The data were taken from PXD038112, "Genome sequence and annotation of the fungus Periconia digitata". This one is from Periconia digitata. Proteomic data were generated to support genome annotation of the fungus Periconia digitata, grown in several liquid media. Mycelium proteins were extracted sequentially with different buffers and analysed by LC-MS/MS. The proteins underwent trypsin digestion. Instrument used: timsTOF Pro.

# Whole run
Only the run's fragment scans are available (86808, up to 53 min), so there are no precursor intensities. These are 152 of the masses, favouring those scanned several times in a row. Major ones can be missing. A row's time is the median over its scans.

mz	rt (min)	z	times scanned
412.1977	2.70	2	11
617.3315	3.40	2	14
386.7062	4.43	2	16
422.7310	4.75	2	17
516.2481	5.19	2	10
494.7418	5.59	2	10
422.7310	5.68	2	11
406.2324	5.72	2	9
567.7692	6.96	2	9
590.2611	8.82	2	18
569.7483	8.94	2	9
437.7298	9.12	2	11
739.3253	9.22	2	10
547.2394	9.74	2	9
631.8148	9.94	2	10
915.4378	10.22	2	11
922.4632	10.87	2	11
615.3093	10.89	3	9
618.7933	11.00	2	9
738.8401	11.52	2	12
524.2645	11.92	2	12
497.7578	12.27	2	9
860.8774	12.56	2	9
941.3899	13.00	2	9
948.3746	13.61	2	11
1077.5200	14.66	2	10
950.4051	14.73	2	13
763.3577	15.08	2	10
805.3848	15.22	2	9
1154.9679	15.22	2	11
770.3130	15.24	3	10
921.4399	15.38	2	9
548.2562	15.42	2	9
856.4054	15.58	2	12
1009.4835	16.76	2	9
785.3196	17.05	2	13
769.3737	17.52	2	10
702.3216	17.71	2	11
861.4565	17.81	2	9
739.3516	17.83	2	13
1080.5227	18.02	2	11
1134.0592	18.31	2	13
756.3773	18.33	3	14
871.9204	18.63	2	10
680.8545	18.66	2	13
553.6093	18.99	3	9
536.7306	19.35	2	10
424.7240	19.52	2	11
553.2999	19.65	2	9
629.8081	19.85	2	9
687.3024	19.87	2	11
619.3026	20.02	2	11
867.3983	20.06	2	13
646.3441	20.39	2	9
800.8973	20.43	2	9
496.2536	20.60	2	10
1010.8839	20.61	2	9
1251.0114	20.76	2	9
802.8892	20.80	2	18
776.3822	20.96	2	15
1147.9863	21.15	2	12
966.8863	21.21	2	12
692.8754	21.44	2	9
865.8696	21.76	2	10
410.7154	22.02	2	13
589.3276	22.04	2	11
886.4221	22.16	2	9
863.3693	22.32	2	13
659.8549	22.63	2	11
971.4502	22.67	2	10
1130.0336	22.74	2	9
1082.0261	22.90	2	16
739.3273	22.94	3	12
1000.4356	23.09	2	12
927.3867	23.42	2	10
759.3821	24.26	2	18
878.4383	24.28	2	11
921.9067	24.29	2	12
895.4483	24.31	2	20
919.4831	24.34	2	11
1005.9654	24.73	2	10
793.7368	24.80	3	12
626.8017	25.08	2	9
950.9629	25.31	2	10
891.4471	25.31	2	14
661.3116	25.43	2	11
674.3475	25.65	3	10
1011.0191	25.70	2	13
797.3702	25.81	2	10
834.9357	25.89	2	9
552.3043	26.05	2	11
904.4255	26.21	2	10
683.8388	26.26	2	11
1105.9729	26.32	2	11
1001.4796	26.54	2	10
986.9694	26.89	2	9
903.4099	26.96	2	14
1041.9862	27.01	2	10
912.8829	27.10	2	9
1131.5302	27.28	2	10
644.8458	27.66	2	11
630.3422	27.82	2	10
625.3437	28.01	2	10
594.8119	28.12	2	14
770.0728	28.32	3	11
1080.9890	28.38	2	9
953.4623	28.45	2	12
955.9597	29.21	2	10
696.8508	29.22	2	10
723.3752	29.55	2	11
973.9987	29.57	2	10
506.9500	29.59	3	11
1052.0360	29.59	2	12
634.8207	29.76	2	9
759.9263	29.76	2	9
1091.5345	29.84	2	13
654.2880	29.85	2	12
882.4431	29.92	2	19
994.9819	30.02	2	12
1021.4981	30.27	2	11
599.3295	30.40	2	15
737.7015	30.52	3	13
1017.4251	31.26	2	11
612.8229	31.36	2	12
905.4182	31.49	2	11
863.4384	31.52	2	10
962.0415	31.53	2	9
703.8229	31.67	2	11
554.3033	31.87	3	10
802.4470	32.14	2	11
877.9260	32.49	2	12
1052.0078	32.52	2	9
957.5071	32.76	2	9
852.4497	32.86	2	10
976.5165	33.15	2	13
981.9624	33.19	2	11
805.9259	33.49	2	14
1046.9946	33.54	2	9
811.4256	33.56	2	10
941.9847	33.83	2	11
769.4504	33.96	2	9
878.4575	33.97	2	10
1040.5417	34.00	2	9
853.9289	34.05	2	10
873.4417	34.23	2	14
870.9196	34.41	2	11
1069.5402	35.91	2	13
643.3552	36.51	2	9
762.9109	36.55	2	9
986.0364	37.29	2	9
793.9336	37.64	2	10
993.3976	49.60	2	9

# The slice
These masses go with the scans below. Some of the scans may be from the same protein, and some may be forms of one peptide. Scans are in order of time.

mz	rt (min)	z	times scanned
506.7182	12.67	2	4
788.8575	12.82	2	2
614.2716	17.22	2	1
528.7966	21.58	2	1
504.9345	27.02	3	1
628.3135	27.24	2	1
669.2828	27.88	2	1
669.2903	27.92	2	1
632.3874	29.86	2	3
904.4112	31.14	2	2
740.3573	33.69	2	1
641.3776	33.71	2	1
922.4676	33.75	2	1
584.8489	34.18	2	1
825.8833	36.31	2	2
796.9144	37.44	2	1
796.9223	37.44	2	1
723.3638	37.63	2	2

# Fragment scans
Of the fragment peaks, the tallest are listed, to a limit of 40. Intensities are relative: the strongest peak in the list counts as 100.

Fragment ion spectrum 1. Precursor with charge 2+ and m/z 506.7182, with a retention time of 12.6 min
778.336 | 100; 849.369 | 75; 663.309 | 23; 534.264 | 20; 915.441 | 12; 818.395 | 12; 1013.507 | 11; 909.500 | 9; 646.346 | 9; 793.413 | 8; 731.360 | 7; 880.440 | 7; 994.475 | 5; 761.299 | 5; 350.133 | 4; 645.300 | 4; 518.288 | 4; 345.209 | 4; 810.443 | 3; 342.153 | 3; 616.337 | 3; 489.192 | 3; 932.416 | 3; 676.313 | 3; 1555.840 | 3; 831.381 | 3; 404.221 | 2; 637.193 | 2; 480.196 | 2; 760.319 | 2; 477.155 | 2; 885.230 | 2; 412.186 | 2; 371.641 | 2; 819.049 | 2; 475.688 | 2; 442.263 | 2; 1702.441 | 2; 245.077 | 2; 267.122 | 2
Match: YADEMVER
ID confidence: 99%
Matched peaks: 245.08 = int(DE), 350.13 = b3, 534.26 = y4, 645.30 = y5-H2O, 663.31 = y5, 760.32 = y6-H2O, 778.34 = y6, 849.37 = y7

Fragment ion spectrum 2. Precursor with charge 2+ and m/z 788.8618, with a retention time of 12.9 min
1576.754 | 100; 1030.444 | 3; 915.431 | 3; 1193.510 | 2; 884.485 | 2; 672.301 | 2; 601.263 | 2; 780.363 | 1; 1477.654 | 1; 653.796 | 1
Match: VGNLYDSGVAHSDSR
ID confidence: 90%
Matched peaks: 601.26 = y5, 653.80 = y12²⁺, 672.30 = y6, 1030.44 = y10, 1193.51 = y11, 1477.65 = y14

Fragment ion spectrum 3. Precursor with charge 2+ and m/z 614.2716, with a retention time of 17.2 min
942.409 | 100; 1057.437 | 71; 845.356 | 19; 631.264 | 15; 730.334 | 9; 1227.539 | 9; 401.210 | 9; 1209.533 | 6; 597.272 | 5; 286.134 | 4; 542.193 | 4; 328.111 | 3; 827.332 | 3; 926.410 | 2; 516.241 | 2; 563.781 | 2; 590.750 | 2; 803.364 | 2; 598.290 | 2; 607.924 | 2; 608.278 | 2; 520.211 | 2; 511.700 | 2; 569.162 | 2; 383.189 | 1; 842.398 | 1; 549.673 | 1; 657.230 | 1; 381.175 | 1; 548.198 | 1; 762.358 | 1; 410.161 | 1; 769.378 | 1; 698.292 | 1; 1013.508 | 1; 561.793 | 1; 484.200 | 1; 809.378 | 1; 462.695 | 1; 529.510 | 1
Match: GIDPDVDDPER
ID confidence: 99%
Matched peaks: 286.13 = b3, 328.11 = int(DPD), 383.19 = b4, 401.21 = y3, 516.24 = y4, 520.21 = y9-H2O²⁺, 631.26 = y5, 730.33 = y6, 827.33 = b8, 845.36 = y7, 942.41 = y8, 1057.44 = y9, 1227.54 = p

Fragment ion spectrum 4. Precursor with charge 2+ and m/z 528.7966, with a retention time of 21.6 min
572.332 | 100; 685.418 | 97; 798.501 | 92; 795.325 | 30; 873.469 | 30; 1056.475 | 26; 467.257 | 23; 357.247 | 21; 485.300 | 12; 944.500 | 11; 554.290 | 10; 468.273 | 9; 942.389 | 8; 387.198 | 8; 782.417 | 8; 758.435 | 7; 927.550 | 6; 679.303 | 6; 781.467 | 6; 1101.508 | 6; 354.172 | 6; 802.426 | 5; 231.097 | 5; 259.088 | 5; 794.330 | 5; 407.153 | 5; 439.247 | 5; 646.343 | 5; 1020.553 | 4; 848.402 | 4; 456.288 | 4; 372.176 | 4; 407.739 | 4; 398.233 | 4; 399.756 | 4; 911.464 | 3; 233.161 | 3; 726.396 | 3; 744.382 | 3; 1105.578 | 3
Match: EELLSQPIK
ID confidence: 99%
Matched peaks: 231.10 = a2, 259.09 = b2, 354.17 = b3-H2O, 357.25 = y3, 372.18 = b3, 399.76 = y7²⁺, 467.26 = b4-H2O, 468.27 = y4-NH3, 485.30 = y4, 554.29 = b5-H2O, 572.33 = y5, 685.42 = y6, 781.47 = y7-NH3, 798.50 = y7, 927.55 = y8

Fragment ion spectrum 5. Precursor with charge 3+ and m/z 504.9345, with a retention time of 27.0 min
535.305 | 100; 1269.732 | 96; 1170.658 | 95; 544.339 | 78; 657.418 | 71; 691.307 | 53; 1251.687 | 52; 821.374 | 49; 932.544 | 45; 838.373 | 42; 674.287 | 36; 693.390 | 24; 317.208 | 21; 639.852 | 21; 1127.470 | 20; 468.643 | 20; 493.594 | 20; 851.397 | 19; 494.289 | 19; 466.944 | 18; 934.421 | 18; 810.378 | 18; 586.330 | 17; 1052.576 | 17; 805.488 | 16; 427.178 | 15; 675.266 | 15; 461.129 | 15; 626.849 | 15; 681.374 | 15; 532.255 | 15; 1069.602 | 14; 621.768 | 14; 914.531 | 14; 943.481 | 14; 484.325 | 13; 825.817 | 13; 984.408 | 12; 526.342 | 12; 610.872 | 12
Match: ENVTHQFILNGLK
ID confidence: 99%
Matched peaks: 427.18 = b4-NH3, 535.31 = y9²⁺, 544.34 = y5, 626.85 = y11-NH3²⁺, 657.42 = y6, 691.31 = b6-H2O, 838.37 = b7-H2O, 932.54 = y8, 1052.58 = y9-NH3, 1069.60 = y9, 1170.66 = y10

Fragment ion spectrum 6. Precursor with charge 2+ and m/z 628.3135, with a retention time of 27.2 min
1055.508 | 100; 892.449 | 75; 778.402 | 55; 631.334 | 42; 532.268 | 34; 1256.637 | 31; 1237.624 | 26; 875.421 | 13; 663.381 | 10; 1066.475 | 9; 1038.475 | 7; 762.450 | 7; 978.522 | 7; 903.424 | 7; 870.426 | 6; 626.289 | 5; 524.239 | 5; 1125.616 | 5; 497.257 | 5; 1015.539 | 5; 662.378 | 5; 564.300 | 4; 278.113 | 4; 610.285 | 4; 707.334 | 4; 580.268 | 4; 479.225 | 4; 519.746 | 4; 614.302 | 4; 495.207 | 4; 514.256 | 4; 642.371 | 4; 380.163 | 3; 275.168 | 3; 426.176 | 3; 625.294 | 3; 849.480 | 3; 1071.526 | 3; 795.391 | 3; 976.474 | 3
Match: SIYNFVEQGAK
ID confidence: 99%
Matched peaks: 275.17 = y3, 278.11 = int(YN), 514.26 = y5-H2O, 519.75 = y9-NH3²⁺, 532.27 = y5, 614.30 = y6-NH3, 625.29 = b5, 631.33 = y6, 707.33 = b6-NH3, 778.40 = y7, 875.42 = y8-NH3, 892.45 = y8, 1038.48 = b9, 1055.51 = y9

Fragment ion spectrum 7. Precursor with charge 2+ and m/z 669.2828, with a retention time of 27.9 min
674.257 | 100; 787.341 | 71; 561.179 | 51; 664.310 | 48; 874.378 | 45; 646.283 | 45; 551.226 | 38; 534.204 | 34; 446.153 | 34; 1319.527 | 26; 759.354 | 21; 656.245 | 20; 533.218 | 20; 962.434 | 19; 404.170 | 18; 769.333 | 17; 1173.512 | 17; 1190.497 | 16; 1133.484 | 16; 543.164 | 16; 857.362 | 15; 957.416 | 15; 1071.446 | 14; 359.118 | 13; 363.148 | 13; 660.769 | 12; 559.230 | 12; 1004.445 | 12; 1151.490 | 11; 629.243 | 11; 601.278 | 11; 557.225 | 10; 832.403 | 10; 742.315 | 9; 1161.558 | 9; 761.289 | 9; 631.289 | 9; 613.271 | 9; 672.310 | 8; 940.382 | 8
Match: DAGDSDILSTNTE
ID confidence: 99%
Matched peaks: 359.12 = b4, 363.15 = y3, 446.15 = b5, 533.22 = y5-H2O, 534.20 = y5-NH3, 543.16 = b6-H2O, 551.23 = y5, 561.18 = b6, 656.25 = b7-H2O, 660.77 = p-NH3²⁺, 664.31 = y6, 674.26 = b7, 769.33 = b8-H2O, 787.34 = b8, 874.38 = b9, 957.42 = b10-H2O, 962.43 = y9-NH3, 1071.45 = b11-H2O, 1133.48 = y11-H2O, 1151.49 = y11, 1190.50 = b12

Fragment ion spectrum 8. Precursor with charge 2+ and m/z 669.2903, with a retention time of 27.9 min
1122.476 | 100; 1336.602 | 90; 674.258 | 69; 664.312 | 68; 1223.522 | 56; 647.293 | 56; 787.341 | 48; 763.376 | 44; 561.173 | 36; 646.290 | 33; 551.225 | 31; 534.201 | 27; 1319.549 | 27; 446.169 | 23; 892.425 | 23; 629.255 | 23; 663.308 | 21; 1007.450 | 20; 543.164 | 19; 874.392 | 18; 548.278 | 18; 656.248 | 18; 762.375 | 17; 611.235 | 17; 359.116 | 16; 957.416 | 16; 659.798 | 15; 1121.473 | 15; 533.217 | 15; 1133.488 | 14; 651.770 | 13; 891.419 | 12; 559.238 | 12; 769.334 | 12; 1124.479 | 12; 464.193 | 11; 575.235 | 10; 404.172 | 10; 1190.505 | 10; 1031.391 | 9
Same precursor as scan 7 and at about the same time. The peaks in common include scan 7's b4, b6, b7, b8, b12, y5 and y6.
Match: DAGDSDILSTNTE
ID confidence: 99%
Matched peaks: 359.12 = b4, 404.17 = int(STNT), 464.19 = y4, 533.22 = y5-H2O, 534.20 = y5-NH3, 543.16 = b6-H2O, 551.23 = y5, 561.17 = b6, 656.25 = b7-H2O, 664.31 = y6, 674.26 = b7, 769.33 = b8-H2O, 787.34 = b8, 892.43 = y8, 957.42 = b10-H2O, 1133.49 = y11-H2O, 1190.51 = b12

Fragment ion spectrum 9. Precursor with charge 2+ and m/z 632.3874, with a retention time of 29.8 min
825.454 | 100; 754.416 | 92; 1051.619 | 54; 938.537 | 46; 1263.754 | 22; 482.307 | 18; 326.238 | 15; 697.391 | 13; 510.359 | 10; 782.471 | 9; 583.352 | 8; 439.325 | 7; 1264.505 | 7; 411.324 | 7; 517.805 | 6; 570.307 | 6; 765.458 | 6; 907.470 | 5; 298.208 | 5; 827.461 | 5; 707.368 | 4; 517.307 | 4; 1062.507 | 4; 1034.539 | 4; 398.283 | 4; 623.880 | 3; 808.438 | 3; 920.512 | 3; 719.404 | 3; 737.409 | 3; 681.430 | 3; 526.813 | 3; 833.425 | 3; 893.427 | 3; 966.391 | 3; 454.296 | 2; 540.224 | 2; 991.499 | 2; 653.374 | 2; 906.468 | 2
Match: LVIIAGNTPPLR
ID confidence: 99%
Matched peaks: 298.21 = int(IIA), 326.24 = b3, 439.33 = b4, 482.31 = y4, 510.36 = b5, 517.31 = y10-H2O²⁺, 517.81 = y10-NH3²⁺, 583.35 = y5, 623.88 = p-NH3²⁺, 681.43 = b7, 697.39 = y6, 754.42 = y7, 782.47 = b8, 825.45 = y8, 938.54 = y9, 1051.62 = y10

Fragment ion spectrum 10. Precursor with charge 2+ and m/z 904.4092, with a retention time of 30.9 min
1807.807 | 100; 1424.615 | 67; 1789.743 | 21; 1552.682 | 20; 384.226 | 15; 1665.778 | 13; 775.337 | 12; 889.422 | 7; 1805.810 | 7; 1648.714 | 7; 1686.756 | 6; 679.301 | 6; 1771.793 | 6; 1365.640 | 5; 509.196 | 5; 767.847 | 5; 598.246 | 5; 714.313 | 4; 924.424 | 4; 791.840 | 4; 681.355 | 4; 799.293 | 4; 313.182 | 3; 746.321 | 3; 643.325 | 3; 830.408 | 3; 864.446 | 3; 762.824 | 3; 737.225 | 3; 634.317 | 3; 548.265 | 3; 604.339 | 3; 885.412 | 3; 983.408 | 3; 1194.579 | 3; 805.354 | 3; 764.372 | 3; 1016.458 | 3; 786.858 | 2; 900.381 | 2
Match: AAIQPGDTMMIGIDSC(+57.02)K
ID confidence: 90%
Matched peaks: 384.23 = b4, 509.20 = y4, 679.30 = y6, 767.85 = y14-H2O²⁺, 885.41 = b9, 1016.46 = b10, 1424.62 = y13, 1552.68 = y14, 1648.71 = y15-NH3, 1665.78 = y15

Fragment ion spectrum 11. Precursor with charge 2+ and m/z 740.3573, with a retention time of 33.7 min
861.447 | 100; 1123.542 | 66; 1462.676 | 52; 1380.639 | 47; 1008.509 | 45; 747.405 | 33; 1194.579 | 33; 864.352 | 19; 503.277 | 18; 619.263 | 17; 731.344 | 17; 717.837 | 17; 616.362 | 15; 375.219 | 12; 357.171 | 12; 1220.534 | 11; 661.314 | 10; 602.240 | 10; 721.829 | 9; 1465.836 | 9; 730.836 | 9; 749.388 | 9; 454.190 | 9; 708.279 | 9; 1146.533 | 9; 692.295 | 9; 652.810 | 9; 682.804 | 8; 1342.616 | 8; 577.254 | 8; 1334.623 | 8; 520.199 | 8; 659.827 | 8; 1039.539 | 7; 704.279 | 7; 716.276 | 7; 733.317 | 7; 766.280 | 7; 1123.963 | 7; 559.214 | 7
Match: VGEADFNMLQDIK
ID confidence: 99%
Matched peaks: 357.17 = b4, 375.22 = y3, 454.19 = b5-H2O, 503.28 = y4, 616.36 = y5, 619.26 = b6, 716.28 = b7-NH3, 731.34 = p-H2O²⁺, 733.32 = b7, 747.41 = y6, 861.45 = y7, 864.35 = b8, 1008.51 = y8, 1123.54 = y9, 1194.58 = y10, 1220.53 = b11, 1380.64 = y12

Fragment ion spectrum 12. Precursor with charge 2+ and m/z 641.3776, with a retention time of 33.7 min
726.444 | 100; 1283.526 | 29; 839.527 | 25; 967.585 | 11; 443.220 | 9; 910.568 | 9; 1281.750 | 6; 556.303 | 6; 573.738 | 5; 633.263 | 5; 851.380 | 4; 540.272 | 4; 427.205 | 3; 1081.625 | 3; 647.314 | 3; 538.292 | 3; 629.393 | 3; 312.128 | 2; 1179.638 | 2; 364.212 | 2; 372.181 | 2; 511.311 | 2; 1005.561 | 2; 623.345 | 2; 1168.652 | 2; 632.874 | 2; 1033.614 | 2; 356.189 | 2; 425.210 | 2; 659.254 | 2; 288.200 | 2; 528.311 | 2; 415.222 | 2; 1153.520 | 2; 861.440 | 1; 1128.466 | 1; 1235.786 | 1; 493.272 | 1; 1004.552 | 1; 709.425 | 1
Match: LSNGAIPIIDIR
ID confidence: 99%
Matched peaks: 288.20 = y2, 356.19 = int(NGAI), 372.18 = b4, 425.21 = b5-H2O, 443.22 = b5, 528.31 = a6, 538.29 = b6-H2O, 556.30 = b6, 629.39 = y5, 726.44 = y6, 839.53 = y7, 910.57 = y8, 967.59 = y9, 1081.63 = y10, 1168.65 = y11

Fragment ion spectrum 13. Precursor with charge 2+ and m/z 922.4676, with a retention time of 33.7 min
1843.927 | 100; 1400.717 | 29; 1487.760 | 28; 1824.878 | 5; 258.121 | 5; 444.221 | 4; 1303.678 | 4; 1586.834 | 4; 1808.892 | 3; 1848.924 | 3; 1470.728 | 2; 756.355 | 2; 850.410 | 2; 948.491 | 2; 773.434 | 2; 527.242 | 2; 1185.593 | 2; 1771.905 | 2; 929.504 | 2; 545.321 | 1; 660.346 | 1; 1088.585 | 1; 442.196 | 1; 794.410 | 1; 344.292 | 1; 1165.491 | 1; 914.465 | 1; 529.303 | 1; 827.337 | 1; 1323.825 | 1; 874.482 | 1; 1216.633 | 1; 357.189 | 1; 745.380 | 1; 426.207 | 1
Match: AWVSPSQDVTIDGVEIK
ID confidence: 99%
Matched peaks: 258.12 = b2, 357.19 = b3, 426.21 = b4-H2O, 444.22 = b4, 527.24 = int(PSQDV), 545.32 = y5, 660.35 = y6, 756.36 = b7, 773.43 = y7, 874.48 = y8, 1088.59 = y10, 1216.63 = y11, 1303.68 = y12, 1400.72 = y13, 1470.73 = y14-NH3, 1487.76 = y14, 1586.83 = y15, 1843.93 = p

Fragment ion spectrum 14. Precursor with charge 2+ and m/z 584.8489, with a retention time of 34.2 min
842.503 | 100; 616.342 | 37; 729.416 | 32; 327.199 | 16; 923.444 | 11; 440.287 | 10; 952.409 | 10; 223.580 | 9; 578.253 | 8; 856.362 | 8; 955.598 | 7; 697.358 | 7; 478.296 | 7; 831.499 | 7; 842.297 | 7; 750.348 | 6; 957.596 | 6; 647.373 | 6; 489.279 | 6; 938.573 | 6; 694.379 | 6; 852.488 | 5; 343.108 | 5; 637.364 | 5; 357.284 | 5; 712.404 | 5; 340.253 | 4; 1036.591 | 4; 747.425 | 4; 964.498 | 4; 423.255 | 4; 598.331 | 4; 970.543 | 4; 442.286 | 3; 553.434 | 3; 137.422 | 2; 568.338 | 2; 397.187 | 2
Match: VNILLQAIER
ID confidence: 90%
Matched peaks: 327.20 = b3, 423.26 = b4-NH3, 440.29 = b4, 478.30 = y8²⁺, 598.33 = y5-H2O, 616.34 = y5, 712.40 = y6-NH3, 729.42 = y6, 842.50 = y7, 938.57 = y8-NH3, 955.60 = y8

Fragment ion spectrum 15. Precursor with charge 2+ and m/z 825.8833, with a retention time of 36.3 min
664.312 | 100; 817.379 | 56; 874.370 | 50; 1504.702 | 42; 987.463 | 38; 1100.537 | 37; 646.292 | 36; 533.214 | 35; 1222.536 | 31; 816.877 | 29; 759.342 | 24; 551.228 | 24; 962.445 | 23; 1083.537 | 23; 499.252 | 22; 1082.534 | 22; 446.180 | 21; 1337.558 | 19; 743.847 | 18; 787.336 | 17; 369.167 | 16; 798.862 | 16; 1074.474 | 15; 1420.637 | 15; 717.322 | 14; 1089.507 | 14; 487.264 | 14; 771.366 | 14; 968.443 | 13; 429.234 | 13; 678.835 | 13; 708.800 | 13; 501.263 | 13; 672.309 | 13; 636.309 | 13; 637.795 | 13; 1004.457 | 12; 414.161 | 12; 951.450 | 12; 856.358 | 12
Compared with scan 8, the neutral mass is about 313.19 Da heavier. The peaks in common include scan 8's y5 and y6. Shifted by that mass: that scan's b4 to 672.31 (b7 here), b6 to 874.37 (b9 here), b7 to 987.46 (b10 here), b8 to 1100.54 (b11 here).
Match: SILDAGDSDILSTNTE
ID confidence: 90%
Matched peaks: 429.23 = b4, 446.18 = y4-H2O, 533.21 = y5-H2O, 551.23 = y5, 646.29 = y6-H2O, 664.31 = y6, 672.31 = b7, 759.34 = b8, 816.88 = p-H2O²⁺, 817.38 = p-NH3²⁺, 856.36 = b9-H2O, 874.37 = b9, 987.46 = b10, 1082.53 = b11-H2O, 1083.54 = b11-H2O iso1, 1100.54 = b11, 1222.54 = y12, 1337.56 = y13

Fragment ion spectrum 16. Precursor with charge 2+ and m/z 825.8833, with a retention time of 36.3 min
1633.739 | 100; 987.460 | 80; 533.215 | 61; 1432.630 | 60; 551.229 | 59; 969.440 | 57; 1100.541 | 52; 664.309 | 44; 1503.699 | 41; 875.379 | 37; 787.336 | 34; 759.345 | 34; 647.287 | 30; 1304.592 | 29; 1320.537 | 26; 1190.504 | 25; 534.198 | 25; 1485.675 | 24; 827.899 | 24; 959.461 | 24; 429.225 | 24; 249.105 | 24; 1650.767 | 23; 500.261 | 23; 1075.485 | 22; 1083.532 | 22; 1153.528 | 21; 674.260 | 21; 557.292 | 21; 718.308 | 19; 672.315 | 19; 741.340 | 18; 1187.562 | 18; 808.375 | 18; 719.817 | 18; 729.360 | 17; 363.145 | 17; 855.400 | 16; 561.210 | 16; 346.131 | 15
The same precursor as scan 15 and at about the same time. The peaks in common include that scan's b4, b7, b8, b10, b11, y5 and y6.
Match: SILDAGDSDILSTNTE
ID confidence: 99%
Matched peaks: 249.11 = y2, 363.15 = y3, 429.23 = b4, 500.26 = b5, 533.22 = y5-H2O, 534.20 = y5-NH3, 551.23 = y5, 557.29 = b6, 647.29 = y6-NH3, 664.31 = y6, 672.32 = b7, 741.34 = b8-H2O, 759.35 = b8, 875.38 = y8-NH3, 959.46 = a10, 969.44 = b10-H2O, 987.46 = b10, 1100.54 = b11, 1187.56 = b12, 1320.54 = y13-NH3, 1432.63 = y14-H2O, 1485.68 = b15-H2O, 1503.70 = b15, 1650.77 = p

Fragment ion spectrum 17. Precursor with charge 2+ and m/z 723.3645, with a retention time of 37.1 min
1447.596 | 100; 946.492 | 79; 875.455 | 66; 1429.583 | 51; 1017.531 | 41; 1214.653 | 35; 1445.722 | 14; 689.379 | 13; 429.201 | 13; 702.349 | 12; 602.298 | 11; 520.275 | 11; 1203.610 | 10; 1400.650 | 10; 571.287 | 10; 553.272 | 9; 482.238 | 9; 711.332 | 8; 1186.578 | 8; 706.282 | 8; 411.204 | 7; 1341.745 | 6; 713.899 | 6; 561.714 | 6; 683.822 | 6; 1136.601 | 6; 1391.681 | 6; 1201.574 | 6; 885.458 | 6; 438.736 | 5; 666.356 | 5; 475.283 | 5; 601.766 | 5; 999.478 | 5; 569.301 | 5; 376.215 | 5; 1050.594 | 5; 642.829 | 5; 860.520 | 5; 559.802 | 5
Match: ELWAAWDVVTQK
ID confidence: 99%
Matched peaks: 376.22 = y3, 411.20 = b3-H2O, 475.28 = y4, 482.24 = b4-H2O, 553.27 = b5-H2O, 571.29 = b5, 689.38 = y6, 875.46 = y7, 946.49 = y8, 1017.53 = y9, 1186.58 = y10-NH3, 1203.61 = y10

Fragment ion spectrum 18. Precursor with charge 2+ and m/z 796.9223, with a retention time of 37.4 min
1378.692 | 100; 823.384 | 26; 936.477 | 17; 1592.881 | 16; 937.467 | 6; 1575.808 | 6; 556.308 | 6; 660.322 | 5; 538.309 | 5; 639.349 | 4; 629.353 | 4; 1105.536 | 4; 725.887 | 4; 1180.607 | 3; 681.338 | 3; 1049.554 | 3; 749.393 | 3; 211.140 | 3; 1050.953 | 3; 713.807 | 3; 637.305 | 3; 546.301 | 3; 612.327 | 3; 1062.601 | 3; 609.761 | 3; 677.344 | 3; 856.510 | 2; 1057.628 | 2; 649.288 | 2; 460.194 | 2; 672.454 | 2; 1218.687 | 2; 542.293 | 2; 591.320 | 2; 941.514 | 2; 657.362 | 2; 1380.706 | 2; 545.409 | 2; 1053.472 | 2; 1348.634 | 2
Match: TLPTMLLYDEAGLR
ID confidence: 90%
Matched peaks: 556.31 = int(PTMLL), 639.35 = b6-H2O, 657.36 = b6, 660.32 = y6, 681.34 = y12-NH3²⁺, 823.38 = y7, 936.48 = y8, 1049.55 = y9, 1180.61 = y10, 1378.69 = y12

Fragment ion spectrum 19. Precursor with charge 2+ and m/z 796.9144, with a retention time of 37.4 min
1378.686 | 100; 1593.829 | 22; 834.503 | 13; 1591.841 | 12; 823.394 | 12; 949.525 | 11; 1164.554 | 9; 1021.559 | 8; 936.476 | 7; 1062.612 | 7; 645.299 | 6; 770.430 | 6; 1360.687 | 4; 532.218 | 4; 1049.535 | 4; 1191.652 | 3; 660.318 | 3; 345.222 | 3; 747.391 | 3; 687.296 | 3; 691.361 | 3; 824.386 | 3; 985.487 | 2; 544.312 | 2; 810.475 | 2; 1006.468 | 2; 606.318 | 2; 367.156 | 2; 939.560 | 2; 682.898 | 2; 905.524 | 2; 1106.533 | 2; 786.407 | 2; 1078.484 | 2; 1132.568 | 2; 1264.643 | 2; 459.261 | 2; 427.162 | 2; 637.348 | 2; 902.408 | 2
Same precursor as scan 18 and at about the same time. Recurring here: scan 18's y6, y7, y8, y9 and y12.
Match: TLPTMLLYDEAGLR
ID confidence: 90%
Matched peaks: 345.22 = y3, 459.26 = int(TMLL), 660.32 = y6, 770.43 = b7, 823.39 = y7, 936.48 = y8, 1049.54 = y9, 1264.64 = y11-NH3, 1360.69 = y12-H2O, 1378.69 = y12

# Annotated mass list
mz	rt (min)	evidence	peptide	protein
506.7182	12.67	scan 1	YADEMVER	Uncharacterized protein (A0A9W4UX14)
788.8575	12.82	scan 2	VGNLYDSGVAHSDSR	Uncharacterized protein (A0A9W4UX14)
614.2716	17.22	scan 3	GIDPDVDDPER	Uncharacterized protein (A0A9W4UX14)
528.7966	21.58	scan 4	EELLSQPIK	Uncharacterized protein (A0A9W4UX14)
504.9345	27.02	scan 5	ENVTHQFILNGLK	Uncharacterized protein (A0A9W4UX14)
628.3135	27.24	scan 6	SIYNFVEQGAK	Uncharacterized protein (A0A9W4UX14)
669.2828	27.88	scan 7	DAGDSDILSTNTE	Ribosomal protein eL8/eL30/eS12/Gadd45 domain-containing protein (A0A9W4XNJ2)
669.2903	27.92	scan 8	DAGDSDILSTNTE	Ribosomal protein eL8/eL30/eS12/Gadd45 domain-containing protein (A0A9W4XNJ2)
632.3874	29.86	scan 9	LVIIAGNTPPLR	Ribosomal protein eL8/eL30/eS12/Gadd45 domain-containing protein (A0A9W4XNJ2)
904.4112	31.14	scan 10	AAIQPGDTMMIGIDSC(+57.02)K	Uncharacterized protein (A0A9W4UX14)
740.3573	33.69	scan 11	VGEADFNMLQDIK	Uncharacterized protein (A0A9W4UX14)
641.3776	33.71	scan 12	LSNGAIPIIDIR	Uncharacterized protein (A0A9W4UX14)
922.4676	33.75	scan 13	AWVSPSQDVTIDGVEIK	Uncharacterized protein (A0A9W4UX14)
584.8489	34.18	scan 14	VNILLQAIER	Uncharacterized protein (A0A9W4UX14)
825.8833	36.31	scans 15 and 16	SILDAGDSDILSTNTE	Ribosomal protein eL8/eL30/eS12/Gadd45 domain-containing protein (A0A9W4XNJ2)
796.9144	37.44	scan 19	TLPTMLLYDEAGLR	Uncharacterized protein (A0A9W4UX14)
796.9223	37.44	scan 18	TLPTMLLYDEAGLR	Uncharacterized protein (A0A9W4UX14)
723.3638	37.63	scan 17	ELWAAWDVVTQK	Uncharacterized protein (A0A9W4UX14)

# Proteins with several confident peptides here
- Scans 1, 2, 3, 4, 5, 6, 10, 11, 12, 13, 14, 17, 18 and 19: 13 peptides of Uncharacterized protein (PDIGIT_LOCUS15477, A0A9W4UX14). These scans cover residues 2-26, 38-51, 75-82, 100-109, 209-225, 238-250, 281-297, 369-380, 385-393, 434-444, 472-486 and 694-704 of its 858 residues.
- Scans 7, 8, 9, 15 and 16: 3 peptides of Ribosomal protein eL8/eL30/eS12/Gadd45 domain-containing protein (PDIGIT_LOCUS8060, A0A9W4XNJ2). These scans cover residues 44-55 and 94-109 of its 109 residues.